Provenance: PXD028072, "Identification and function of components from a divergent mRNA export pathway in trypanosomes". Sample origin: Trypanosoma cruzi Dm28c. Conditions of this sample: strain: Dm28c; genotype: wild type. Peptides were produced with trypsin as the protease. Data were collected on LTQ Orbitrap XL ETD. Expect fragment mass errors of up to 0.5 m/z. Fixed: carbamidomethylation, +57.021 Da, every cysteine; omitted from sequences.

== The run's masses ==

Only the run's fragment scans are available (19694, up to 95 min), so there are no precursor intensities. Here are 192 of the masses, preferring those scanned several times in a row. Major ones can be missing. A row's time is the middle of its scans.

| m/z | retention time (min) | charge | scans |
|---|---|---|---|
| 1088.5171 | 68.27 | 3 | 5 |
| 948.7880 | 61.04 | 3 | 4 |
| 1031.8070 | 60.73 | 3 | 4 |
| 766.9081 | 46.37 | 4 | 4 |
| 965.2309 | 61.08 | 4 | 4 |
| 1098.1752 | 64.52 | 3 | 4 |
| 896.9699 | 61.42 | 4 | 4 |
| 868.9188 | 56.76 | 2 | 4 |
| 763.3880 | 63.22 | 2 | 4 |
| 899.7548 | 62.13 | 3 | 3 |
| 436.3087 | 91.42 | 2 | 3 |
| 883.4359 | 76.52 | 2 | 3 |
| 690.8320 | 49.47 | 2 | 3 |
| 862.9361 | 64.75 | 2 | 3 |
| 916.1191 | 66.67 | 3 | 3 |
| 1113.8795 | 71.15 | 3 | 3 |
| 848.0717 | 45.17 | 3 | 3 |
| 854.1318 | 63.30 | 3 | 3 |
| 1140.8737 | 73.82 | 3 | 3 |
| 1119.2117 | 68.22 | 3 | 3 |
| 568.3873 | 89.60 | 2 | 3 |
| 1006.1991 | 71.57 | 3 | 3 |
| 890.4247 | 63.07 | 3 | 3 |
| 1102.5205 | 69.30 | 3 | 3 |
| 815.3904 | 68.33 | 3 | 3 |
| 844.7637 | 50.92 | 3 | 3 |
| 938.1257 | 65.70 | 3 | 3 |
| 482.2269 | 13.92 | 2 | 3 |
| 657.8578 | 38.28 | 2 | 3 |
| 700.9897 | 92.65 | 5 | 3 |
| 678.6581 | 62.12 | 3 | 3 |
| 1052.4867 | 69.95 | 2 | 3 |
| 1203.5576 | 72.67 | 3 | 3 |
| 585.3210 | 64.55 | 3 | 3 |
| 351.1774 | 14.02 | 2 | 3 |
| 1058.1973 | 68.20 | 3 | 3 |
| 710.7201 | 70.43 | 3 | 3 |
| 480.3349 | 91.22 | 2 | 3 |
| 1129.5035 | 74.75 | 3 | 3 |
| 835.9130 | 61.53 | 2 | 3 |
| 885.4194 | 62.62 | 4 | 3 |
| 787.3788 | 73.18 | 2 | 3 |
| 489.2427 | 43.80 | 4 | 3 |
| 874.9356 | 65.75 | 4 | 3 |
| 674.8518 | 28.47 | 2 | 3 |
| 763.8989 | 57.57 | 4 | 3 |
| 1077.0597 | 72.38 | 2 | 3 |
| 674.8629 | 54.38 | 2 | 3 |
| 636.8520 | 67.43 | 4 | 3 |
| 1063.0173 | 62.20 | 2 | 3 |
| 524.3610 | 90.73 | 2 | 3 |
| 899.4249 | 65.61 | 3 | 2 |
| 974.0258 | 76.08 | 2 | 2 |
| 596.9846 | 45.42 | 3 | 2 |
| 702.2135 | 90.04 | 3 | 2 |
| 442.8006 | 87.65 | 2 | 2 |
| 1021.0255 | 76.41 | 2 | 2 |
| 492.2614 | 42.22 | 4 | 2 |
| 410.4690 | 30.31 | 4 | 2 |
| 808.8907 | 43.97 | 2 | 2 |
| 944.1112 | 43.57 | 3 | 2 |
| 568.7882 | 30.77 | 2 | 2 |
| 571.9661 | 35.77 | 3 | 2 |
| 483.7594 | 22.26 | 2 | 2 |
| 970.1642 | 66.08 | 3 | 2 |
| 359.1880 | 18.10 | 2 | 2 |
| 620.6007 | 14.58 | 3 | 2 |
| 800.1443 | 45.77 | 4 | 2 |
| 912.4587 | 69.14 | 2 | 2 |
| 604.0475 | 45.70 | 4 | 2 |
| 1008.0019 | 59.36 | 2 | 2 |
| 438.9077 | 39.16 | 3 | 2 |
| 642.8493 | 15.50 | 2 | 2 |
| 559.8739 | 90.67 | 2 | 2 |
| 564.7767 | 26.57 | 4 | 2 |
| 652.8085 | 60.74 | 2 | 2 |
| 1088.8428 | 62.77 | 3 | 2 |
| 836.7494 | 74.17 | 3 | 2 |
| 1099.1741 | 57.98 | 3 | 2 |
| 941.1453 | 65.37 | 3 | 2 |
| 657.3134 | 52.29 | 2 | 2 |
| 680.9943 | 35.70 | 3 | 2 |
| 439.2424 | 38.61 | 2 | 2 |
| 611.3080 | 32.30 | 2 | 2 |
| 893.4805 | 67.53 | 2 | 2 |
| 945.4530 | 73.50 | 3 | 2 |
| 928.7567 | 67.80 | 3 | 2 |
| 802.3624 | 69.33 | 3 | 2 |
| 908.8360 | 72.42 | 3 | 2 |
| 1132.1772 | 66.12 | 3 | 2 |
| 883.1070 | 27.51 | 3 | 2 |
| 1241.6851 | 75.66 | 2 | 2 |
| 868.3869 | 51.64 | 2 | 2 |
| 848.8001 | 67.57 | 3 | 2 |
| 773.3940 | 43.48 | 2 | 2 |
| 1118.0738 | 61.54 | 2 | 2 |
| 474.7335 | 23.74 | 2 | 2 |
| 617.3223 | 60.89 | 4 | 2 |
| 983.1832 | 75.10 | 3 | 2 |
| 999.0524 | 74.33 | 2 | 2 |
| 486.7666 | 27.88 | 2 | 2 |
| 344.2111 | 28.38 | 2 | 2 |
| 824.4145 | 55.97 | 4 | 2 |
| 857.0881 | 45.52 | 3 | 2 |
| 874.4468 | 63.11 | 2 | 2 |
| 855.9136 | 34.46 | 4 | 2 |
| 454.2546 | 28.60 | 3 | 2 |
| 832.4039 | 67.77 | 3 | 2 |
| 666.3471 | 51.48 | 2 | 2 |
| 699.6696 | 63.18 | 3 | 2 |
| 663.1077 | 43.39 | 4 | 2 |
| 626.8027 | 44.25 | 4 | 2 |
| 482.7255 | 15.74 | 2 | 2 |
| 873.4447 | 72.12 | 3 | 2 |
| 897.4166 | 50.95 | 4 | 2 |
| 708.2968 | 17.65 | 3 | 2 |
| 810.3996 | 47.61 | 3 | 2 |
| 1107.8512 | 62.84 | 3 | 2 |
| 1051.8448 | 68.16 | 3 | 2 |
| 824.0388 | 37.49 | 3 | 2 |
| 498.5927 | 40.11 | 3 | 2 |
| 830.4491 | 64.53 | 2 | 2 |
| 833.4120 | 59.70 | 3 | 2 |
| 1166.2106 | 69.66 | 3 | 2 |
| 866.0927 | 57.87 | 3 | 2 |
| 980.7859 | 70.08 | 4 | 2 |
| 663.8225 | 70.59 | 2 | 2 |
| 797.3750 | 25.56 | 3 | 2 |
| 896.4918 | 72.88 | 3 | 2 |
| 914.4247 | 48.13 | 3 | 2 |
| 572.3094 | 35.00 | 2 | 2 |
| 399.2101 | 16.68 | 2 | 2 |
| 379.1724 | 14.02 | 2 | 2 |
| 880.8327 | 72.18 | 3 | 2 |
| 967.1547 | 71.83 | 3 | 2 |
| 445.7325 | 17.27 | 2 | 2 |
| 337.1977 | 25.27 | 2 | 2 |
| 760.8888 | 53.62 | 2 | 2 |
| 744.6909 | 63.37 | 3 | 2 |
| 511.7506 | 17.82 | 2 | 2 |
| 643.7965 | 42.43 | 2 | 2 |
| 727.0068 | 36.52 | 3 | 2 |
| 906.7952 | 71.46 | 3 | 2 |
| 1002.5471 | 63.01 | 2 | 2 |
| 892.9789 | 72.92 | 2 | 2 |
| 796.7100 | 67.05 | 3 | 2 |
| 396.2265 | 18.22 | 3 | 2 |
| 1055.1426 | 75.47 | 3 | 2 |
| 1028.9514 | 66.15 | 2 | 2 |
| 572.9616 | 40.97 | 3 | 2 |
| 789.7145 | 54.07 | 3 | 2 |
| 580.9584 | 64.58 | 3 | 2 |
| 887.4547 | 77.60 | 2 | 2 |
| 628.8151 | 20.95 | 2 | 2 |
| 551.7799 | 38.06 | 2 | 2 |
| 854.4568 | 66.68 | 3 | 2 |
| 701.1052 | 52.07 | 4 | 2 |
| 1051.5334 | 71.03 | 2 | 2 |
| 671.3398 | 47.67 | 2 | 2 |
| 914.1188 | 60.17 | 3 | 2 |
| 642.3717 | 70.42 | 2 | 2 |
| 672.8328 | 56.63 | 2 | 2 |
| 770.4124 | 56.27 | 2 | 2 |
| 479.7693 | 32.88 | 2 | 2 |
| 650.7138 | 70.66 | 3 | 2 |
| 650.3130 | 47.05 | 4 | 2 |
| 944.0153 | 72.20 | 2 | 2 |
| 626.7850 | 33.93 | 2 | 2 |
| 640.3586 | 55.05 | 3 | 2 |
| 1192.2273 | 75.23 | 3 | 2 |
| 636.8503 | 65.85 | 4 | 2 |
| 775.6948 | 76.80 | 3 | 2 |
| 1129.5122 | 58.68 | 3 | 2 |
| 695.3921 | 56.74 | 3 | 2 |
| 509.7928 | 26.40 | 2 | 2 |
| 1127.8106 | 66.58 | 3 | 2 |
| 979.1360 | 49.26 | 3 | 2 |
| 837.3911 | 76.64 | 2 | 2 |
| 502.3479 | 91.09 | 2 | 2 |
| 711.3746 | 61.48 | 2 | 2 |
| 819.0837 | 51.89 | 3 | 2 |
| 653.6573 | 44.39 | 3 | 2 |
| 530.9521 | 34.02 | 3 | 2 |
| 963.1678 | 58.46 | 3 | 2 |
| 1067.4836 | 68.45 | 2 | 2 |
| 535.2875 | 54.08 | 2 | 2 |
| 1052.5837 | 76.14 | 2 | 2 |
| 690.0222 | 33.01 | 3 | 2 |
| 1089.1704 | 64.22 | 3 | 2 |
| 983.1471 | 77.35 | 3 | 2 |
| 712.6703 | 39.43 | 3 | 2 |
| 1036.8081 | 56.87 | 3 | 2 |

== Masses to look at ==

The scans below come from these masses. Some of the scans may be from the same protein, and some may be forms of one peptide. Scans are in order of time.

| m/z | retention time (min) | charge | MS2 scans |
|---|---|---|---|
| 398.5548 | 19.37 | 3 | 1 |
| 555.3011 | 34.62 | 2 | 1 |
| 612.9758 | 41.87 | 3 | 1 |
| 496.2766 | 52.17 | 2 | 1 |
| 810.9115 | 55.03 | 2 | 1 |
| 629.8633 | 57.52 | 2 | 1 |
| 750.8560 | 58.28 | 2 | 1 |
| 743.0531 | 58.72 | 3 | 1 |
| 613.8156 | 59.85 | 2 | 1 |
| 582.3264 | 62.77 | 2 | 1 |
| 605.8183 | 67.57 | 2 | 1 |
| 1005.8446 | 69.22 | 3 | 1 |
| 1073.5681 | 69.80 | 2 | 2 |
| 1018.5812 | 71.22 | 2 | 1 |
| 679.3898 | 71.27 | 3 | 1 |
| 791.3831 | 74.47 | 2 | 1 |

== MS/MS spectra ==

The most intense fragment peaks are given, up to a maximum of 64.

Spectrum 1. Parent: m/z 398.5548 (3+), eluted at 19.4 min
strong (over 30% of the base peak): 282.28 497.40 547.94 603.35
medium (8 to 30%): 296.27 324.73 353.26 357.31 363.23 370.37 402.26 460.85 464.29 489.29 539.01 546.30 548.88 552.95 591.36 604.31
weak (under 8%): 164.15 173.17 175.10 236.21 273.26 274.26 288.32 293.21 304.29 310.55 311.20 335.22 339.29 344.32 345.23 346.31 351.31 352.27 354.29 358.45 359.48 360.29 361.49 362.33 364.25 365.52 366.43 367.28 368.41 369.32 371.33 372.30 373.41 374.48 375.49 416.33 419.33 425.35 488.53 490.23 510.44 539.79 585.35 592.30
Peaks accounted for: y1 175.10 | b5++ 296.27 | b6++ 324.73 | y3 345.23 | b7++ 353.26 | b3 357.31 | y4 402.26 | b10++ 460.85 | y5 489.29 | y5 isotope 490.23 | y10++ 497.40 | y11-H2O++ 539.01 | y6 546.30 | y11++ 547.94 | b5 591.36 | b5 isotope 592.30 | y7 603.35 | y7 isotope 604.31
Likeliest peptide: VTRPHGGSGAVR
P(correct): 99%
Source protein: Ribosomal protein L35A, putative (Tc00.1047053506559.470, Q4E581)

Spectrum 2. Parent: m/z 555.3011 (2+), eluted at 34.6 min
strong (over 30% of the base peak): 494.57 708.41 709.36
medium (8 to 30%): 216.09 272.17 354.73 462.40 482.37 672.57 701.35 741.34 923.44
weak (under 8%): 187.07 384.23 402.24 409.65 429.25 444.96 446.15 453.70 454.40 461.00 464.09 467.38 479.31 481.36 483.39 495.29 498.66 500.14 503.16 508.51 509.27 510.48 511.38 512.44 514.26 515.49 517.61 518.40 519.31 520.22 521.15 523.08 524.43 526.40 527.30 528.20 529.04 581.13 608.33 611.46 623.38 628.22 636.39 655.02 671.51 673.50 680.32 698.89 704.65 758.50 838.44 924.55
Peaks accounted for: b2 187.07 | y2 272.17 | y6++ 354.73 | b4-H2O 384.23 | b4 402.24 | y8++ 462.40 | y4 482.37 | b6 628.22 | y6 708.41 | y6 isotope 709.36 | b8 838.44 | y8 923.44 | y8 isotope 924.55
Likeliest peptide: SVSQPEPLPR
P(correct): 99%
Source protein: Calpain-like cysteine peptidase (TCDM_06949, V5BK17)

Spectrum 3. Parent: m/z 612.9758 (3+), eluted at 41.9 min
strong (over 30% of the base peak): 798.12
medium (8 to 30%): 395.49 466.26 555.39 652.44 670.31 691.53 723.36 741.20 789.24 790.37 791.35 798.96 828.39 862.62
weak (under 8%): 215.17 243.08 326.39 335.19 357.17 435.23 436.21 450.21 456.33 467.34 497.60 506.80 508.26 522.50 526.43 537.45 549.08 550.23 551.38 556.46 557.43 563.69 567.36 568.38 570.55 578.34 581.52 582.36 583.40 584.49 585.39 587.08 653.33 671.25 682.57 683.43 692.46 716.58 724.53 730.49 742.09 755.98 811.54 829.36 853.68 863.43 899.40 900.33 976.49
Peaks accounted for: a2 215.17 | b2 243.08 | b3 357.17 | b4 456.33 | y4 466.26 | y5 652.44 | y12++ 691.53 | y6 723.36 | y6 isotope 724.53 | y13++ 741.20 | y14-H2O++ or y14-NH3++ 789.24 | y14++ 798.12 | y15++ 862.62
Likeliest peptide: IENVNTKEDAAWYVGK
P(correct): 99%
Source protein: Ribosomal protein L35A, putative (Tc00.1047053506559.470, Q4E581)

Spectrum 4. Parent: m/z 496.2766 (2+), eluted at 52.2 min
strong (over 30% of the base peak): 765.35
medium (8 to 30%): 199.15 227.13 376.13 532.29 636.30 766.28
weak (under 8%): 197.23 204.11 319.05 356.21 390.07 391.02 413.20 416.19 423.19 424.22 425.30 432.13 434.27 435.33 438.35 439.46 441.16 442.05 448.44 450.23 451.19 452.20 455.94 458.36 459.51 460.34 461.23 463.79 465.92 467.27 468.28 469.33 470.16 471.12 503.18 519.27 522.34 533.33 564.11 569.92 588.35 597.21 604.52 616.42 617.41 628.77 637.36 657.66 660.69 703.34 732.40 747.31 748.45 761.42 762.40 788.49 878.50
Peaks accounted for: a2 199.15 | y2 204.11 | b2 227.13 | y3 319.05 | b3 356.21 | y4 376.13 | b4 503.18 | b5 616.42 | b5 isotope 617.41 | y6 636.30 | y6 isotope 637.36 | y7-H2O 747.31 | y7-H2O isotope 748.45 | y7 765.35 | y7 isotope 766.28 | b7 788.49 | y8 878.50
Likeliest peptide: LIEFLGDGK
P(correct): 99%
Source protein: CCR4-NOT transcription complex subunit 11 (TCDM_10708, V5BBD7)

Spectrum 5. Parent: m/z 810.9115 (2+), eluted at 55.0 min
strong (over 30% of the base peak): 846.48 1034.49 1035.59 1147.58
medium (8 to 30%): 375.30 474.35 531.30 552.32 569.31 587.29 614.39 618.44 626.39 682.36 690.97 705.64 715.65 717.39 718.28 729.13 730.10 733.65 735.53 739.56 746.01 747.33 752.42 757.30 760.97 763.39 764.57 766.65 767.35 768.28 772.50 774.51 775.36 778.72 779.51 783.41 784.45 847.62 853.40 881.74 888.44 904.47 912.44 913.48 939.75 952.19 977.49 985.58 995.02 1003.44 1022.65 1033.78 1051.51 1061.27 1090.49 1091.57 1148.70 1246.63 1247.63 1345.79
Peaks accounted for: y3 375.30 | y4 or b5 474.35 | y5 531.30 | b6-H2O 569.31 | b6 587.29 | y6 618.44 | b7-H2O 626.39 | y7 717.39 | y7 isotope 718.28 | b8-H2O 757.30 | b8 775.36 | y8 846.48 | y8 isotope 847.62 | b9 904.47 | y9 977.49 | b10 1003.44 | y10 1034.49 | y10 isotope 1035.59 | b11 1090.49 | b11 isotope 1091.57 | y11 1147.58 | y11 isotope 1148.70 | b13 1246.63 | b13 isotope 1247.63 | b14 1345.79
Likeliest peptide: GSSEILGMEVSGVVEK
P(correct): 99%
Source protein: Oxidoreductase (TCDM_04274, V5B1P3)

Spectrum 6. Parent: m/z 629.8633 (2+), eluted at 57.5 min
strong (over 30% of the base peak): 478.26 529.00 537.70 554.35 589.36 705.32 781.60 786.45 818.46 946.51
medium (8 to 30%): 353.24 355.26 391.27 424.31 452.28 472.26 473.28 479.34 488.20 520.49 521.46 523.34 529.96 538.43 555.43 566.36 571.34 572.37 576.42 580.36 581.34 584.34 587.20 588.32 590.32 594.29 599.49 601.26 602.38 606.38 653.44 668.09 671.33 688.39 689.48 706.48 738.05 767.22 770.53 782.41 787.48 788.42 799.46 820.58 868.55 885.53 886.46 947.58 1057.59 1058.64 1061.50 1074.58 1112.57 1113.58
Peaks accounted for: y6++ 353.24 | y3 391.27 | y4 478.26 | y4 isotope 479.34 | y9++ 537.70 | b5 554.35 | b5 isotope 555.43 | y5-H2O 588.32 | y10++ 594.29 | y5 606.38 | b6 653.44 | y6-NH3 688.39 | y6 705.32 | y6 isotope 706.48 | y7 818.46 | b8 868.55 | y8 946.51 | y8 isotope 947.58 | y9-NH3 1057.59 | y9-NH3 isotope 1058.64 | y9 1074.58 | b10 1112.57 | b10 isotope 1113.58
Likeliest peptide: AIQQLVQSMIK
P(correct): 99%
Source protein: CCR4-NOT transcription complex subunit 11 (TCDM_10708, V5BBD7)

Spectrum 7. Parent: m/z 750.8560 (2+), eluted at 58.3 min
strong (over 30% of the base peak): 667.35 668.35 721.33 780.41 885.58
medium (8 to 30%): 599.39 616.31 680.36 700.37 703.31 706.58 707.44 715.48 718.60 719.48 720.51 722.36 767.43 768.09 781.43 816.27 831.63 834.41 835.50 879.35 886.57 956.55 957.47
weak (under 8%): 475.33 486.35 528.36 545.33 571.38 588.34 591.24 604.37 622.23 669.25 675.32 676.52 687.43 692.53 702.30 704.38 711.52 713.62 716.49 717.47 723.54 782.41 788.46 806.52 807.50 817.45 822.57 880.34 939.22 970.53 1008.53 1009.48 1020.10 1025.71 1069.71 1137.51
Peaks accounted for: b4-H2O 475.33 | b5 622.23 | y5 667.35 | y5 isotope 668.35 | b6-H2O 703.31 | b6-H2O isotope 704.38 | y11++ 707.44 | b6 721.33 | b6 isotope 722.36 | y6 780.41 | y6 isotope 781.43 | b7 834.41 | b7 isotope 835.50 | y7 879.35 | y7 isotope 880.34 | y8 1008.53 | y8 isotope 1009.48 | y9 1137.51
Likeliest peptide: SFEEEVIPYMTR
P(correct): 99%
Source protein: Oxidoreductase (TCDM_04274, V5B1P3)

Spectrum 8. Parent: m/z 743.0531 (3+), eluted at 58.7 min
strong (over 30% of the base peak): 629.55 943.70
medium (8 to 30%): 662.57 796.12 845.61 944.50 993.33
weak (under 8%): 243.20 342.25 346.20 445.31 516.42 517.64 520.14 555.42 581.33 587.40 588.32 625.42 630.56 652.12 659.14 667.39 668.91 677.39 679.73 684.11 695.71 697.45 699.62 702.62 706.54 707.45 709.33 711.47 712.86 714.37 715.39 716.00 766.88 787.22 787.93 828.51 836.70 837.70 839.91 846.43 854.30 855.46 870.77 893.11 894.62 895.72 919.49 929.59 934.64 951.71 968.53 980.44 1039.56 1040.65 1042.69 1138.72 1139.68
Peaks accounted for: b2 243.20 | b3 342.25 | y17+++ 629.55 | y18+++ 662.57 | y7-H2O 707.45 | y14++ 796.12 | y15++ 845.61 | y17++ 943.70 | y18++ 993.33
Likeliest peptide: EIVPVVQCTYALEEVAAAHK
P(correct): 90%
Source protein: Oxidoreductase (TCDM_04274, V5B1P3)

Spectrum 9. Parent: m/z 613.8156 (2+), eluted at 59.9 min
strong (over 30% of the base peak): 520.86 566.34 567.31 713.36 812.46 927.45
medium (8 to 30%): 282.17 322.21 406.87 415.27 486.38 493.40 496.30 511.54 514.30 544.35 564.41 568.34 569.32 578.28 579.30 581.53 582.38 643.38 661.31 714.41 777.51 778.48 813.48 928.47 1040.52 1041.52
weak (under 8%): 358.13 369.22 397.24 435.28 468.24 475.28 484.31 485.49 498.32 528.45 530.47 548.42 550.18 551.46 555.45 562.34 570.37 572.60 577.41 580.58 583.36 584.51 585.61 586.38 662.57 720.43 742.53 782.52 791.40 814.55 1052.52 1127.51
Peaks accounted for: b3-H2O 282.17 | y2 322.21 | b4-H2O 397.24 | y6++ 406.87 | b4 415.27 | b5-H2O 496.30 | b5 514.30 | y8++ 520.86 | y9++ 564.41 | y4 566.34 | y4 isotope 567.31 | b6-H2O 643.38 | b6 661.31 | y5 713.36 | y5 isotope 714.41 | y6 812.46 | y6 isotope 813.48 | y7 927.45 | y7 isotope 928.47 | y8 1040.52 | y8 isotope 1041.52 | b9 1052.52 | y9 1127.51
Likeliest peptide: VSLDVM[Oxidation]PFFR
P(correct): 99%
Source protein: Oxidoreductase (TCDM_04274, V5B1P3)

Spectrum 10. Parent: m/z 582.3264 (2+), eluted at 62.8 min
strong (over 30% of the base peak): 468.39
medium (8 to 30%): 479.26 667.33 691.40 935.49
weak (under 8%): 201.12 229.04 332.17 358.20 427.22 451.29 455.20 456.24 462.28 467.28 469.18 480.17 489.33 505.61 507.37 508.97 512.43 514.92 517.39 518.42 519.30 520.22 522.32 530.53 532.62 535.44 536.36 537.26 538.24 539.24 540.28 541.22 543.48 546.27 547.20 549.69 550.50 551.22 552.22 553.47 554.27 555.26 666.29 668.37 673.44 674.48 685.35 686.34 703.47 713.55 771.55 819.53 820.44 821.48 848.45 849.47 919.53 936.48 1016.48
Peaks accounted for: a2 201.12 | b2 229.04 | y3 332.17 | b4-H2O 455.20 | y8++ 468.39 | y4 479.26 | y4 isotope 480.17 | b6-H2O 667.33 | b6-H2O isotope 668.37 | b6 685.35 | y6 691.40 | y7-NH3 821.48 | y8 935.49 | y8 isotope 936.48
Likeliest peptide: EVPFLVFANK
P(correct): 98%
Source protein: ADP-ribosylation factor-like protein 3 (C3747_47g39, A0A2V2WWQ4)

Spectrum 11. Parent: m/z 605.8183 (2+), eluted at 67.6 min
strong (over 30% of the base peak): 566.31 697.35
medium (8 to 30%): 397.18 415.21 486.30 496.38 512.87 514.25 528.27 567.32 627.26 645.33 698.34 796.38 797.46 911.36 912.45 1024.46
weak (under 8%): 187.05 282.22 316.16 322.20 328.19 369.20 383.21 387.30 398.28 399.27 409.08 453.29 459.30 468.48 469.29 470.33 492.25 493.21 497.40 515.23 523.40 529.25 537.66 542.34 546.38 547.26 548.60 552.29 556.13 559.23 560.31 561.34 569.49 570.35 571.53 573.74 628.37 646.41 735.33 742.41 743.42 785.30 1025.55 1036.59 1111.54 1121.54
Relative to scan 9, the neutral mass is about 15.99 Da lighter. The peaks in common include that scan's b4, b5, y2 and y4. Shifted by that mass: that scan's b6 to 645.33, b9 to 1036.59, y5 to 697.35, y6 to 796.38, y7 to 911.36.
Peaks accounted for: b2 187.05 | b3-H2O 282.22 | y2 322.20 | a4 387.30 | b4-H2O 397.18 | b4-H2O isotope 398.28 | b4 415.21 | y3 469.29 | y3 isotope 470.33 | a5 486.30 | b5-H2O 496.38 | b5-H2O isotope 497.40 | y8++ 512.87 | b5 514.25 | b5 isotope 515.23 | y4 566.31 | y4 isotope 567.32 | b6-H2O 627.26 | b6-H2O isotope 628.37 | b6 645.33 | b6 isotope 646.41 | y5 697.35 | y5 isotope 698.34 | b7 742.41 | y6 796.38 | y6 isotope 797.46 | y7 911.36 | y7 isotope 912.45 | y8 1024.46 | y8 isotope 1025.55 | b9 1036.59 | y9 1111.54
Likeliest peptide: VSLDVMPFFR
P(correct): 99%
Source protein: Oxidoreductase (TCDM_04274, V5B1P3)

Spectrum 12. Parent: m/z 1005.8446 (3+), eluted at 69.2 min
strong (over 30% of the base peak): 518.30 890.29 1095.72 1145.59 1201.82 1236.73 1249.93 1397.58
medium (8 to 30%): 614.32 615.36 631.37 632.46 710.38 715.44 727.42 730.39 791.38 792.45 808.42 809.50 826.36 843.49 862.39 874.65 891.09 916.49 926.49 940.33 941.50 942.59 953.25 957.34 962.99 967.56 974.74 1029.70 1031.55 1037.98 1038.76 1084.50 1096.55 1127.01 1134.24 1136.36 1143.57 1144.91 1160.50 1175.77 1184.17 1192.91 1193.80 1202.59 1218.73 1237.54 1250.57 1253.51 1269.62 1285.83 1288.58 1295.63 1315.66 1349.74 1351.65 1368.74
Peaks accounted for: y5 518.30 | b6 614.32 | y6 631.37 | y6 isotope 632.46 | b7-NH3 710.38 | b7 727.42 | y7 730.39 | y17++ 890.29 | y9 916.49 | y18++ 940.33 | y10 1031.55 | y20++ 1037.98 | y21++ 1095.72 | b22++ or y11-NH3 1143.57 | y11 1160.50 | b23-H2O++ 1184.17 | y23++ 1201.82 | b12-H2O 1218.73 | b12 1236.73 | b12 isotope 1237.54 | b24++ 1249.93 | y12 1288.58 | y25++ 1315.66 | b27-H2O++ 1397.58
Likeliest peptide: GETVNLIVDPVVGGTYLQEDGEVLAQDGK
P(correct): 99%
Source protein: Oxidoreductase (TCDM_04274, V5B1P3)

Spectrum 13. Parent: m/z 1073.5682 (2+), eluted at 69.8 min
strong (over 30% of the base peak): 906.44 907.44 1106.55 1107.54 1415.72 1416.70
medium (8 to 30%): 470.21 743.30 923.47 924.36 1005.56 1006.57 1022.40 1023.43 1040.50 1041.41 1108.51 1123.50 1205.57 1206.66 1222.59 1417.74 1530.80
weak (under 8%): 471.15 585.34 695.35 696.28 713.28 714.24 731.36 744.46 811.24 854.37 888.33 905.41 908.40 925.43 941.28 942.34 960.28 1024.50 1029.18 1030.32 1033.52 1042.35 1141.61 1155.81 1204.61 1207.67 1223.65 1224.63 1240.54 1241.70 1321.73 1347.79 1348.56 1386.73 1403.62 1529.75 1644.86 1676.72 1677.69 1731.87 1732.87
Peaks accounted for: y4 470.21 | y4 isotope 471.15 | y5 585.34 | b7-H2O 713.28 | b7-NH3 714.24 | b7 731.36 | y7 743.30 | y7 isotope 744.46 | b8-NH3 811.24 | y8 906.44 | y8 isotope 907.44 | b9-H2O or y17++ 923.47 | b9 941.28 | b9 isotope 942.34 | y9 1005.56 | y9 isotope 1006.57 | b10-H2O 1022.40 | b10 1040.50 | b10 isotope 1041.41 | y10 1106.55 | y10 isotope 1107.54 | b11-H2O 1123.50 | b11 1141.61 | y11 1205.57 | y11 isotope 1206.66 | b12-H2O 1222.59 | b12 1240.54 | b13-NH3 1386.73 | b13 1403.62 | y13 1415.72 | y13 isotope 1416.70 | y14 1529.75 | y15 1644.86 | b16 1676.72 | b16 isotope 1677.69 | y16 1731.87 | y16 isotope 1732.87
Likeliest peptide: SVDLSDNPLVTVYSADPIIK
P(correct): 99%
Source protein: Calpain-like cysteine peptidase (TCDM_06949, V5BK17)

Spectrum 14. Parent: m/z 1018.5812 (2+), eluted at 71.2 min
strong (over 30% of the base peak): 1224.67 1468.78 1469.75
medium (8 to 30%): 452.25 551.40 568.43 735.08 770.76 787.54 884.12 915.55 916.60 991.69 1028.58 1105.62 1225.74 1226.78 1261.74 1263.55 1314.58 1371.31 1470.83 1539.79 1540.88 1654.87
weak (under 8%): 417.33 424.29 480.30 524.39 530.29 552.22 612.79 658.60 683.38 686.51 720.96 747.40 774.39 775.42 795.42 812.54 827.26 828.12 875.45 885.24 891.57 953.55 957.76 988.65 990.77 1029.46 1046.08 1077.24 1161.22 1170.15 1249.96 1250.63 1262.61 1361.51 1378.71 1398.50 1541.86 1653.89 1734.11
Peaks accounted for: y3 417.33 | b5-NH3 480.30 | y4 530.29 | b6-NH3 551.40 | b6-NH3 isotope 552.22 | b6 568.43 | y10++ 612.79 | y5 658.60 | y11++ 686.51 | y12++ 735.08 | y13++ 770.76 | y6 787.54 | b8-NH3 795.42 | b8 812.54 | y15++ 884.12 | b9-H2O 891.57 | y7 915.55 | b10-NH3 991.69 | y8 1028.58 | y8 isotope 1029.46 | y10 1224.67 | y10 isotope 1225.74 | b13 1378.71 | y12 1468.78 | y12 isotope 1469.75 | y13 1539.79 | y13 isotope 1540.88 | y14 1653.89 | y14 isotope 1654.87
Likeliest peptide: GLVLNAPFPVLQEQLIER
P(correct): 99%
Source protein: Calpain-like cysteine peptidase (TCDM_06949, V5BK17)

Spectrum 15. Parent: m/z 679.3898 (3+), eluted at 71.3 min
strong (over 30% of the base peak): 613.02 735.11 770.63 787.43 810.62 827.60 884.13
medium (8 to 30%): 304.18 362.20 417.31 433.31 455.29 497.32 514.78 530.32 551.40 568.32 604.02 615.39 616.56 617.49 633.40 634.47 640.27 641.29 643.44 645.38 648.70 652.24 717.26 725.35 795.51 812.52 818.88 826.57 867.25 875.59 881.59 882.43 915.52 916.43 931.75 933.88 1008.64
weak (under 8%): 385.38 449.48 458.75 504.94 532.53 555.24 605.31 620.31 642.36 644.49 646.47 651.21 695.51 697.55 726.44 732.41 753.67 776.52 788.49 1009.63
The same neutral mass as scan 14, in a different charge state and at about the same time. Recurring here: that scan's y3, y4, y6, y7, y10++, y12++, y13++ and y15++.
Peaks accounted for: y2 304.18 | y3 417.31 | b9++ 455.29 | b5 497.32 | b10++ 504.94 | y8++ 514.78 | y4 530.32 | b6 568.32 | y10-H2O++ 604.02 | y10++ 613.02 | b12-H2O++ 616.56 | y12++ 735.11 | y13++ 770.63 | y6 787.43 | y6 isotope 788.49 | b15++ 810.62 | b8 812.52 | y14++ 827.60 | b16++ 867.25 | y15++ 884.13 | y7 915.52 | y7 isotope 916.43 | b17++ 931.75 | y16++ 933.88 | b10 1008.64 | b10 isotope 1009.63
Likeliest peptide: GLVLNAPFPVLQEQLIER
P(correct): 99%
Source protein: Calpain-like cysteine peptidase (TCDM_06949, V5BK17)

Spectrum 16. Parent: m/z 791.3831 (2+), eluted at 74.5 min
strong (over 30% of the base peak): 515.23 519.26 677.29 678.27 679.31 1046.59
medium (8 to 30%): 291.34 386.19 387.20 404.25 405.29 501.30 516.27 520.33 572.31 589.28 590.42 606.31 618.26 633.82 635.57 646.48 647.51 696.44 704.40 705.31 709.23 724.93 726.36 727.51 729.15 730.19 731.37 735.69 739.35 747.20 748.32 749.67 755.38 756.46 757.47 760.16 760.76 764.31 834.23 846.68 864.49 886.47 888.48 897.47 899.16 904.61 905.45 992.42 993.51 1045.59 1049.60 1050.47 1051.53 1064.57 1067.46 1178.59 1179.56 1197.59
Peaks accounted for: b3 386.19 | y3 404.25 | b4 515.23 | b4 isotope 516.27 | y4 519.26 | y5-H2O 572.31 | y6 677.29 | b5 678.27 | b5 isotope 679.31 | y8-H2O 886.47 | b8 992.42 | b9-H2O 1045.59 | y9 1067.46 | b10 1178.59 | y10-NH3 1179.56
Likeliest peptide: [Acetyl]-MVIEYLNSADTQR
P(correct): 99%
Source protein: CCR4-NOT transcription complex subunit 11 (TCDM_10708, V5BBD7)

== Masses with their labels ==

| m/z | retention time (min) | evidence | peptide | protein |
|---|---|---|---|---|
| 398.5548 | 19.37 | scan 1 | VTRPHGGSGAVR | Ribosomal protein L35A, putative (Q4E581) |
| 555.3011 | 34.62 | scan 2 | SVSQPEPLPR | Calpain-like cysteine peptidase (V5BK17) |
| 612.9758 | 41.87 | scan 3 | IENVNTKEDAAWYVGK | Ribosomal protein L35A, putative (Q4E581) |
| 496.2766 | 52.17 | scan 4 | LIEFLGDGK | CCR4-NOT transcription complex subunit 11 (V5BBD7) |
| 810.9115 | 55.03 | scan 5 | GSSEILGMEVSGVVEK | Oxidoreductase (V5B1P3) |
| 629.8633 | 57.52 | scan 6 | AIQQLVQSMIK | CCR4-NOT transcription complex subunit 11 (V5BBD7) |
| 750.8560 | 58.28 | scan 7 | SFEEEVIPYMTR | Oxidoreductase (V5B1P3) |
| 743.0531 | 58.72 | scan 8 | EIVPVVQCTYALEEVAAAHK | Oxidoreductase (V5B1P3) |
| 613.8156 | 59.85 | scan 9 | VSLDVM[Oxidation]PFFR | Oxidoreductase (V5B1P3) |
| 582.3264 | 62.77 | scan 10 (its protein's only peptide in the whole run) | EVPFLVFANK | ADP-ribosylation factor-like protein 3 (A0A2V2WWQ4) (rests on one peptide) |
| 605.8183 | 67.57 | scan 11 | VSLDVMPFFR | Oxidoreductase (V5B1P3) |
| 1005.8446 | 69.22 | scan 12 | GETVNLIVDPVVGGTYLQEDGEVLAQDGK | Oxidoreductase (V5B1P3) |
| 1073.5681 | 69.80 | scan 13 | SVDLSDNPLVTVYSADPIIK | Calpain-like cysteine peptidase (V5BK17) |
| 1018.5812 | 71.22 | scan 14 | GLVLNAPFPVLQEQLIER | Calpain-like cysteine peptidase (V5BK17) |
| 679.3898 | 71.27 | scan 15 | GLVLNAPFPVLQEQLIER | Calpain-like cysteine peptidase (V5BK17) |
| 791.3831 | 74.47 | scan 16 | [Acetyl]-MVIEYLNSADTQR | CCR4-NOT transcription complex subunit 11 (V5BBD7) |

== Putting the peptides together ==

- Scans 1 and 3: 2 peptides of Ribosomal protein L35A, putative (Tc00.1047053506559.470, Q4E581). These scans cover residues 63-78 and 112-123 of its 149 residues.
- Scans 2, 13, 14 and 15: 3 peptides of Calpain-like cysteine peptidase (TCDM_06949, V5BK17). These scans cover residues 110-129, 196-213 and 399-408 of its 517 residues.
- Scans 4, 6 and 16: 3 peptides of CCR4-NOT transcription complex subunit 11 (TCDM_10708, V5BBD7). These scans cover residues 1-22 and 47-57 of its 435 residues.
- Scans 5, 7, 8, 9, 11 and 12: 5 peptides of Oxidoreductase (TCDM_04274, V5B1P3). These scans cover residues 60-75, 213-241, 253-262, 286-297 and 299-318 of its 337 residues.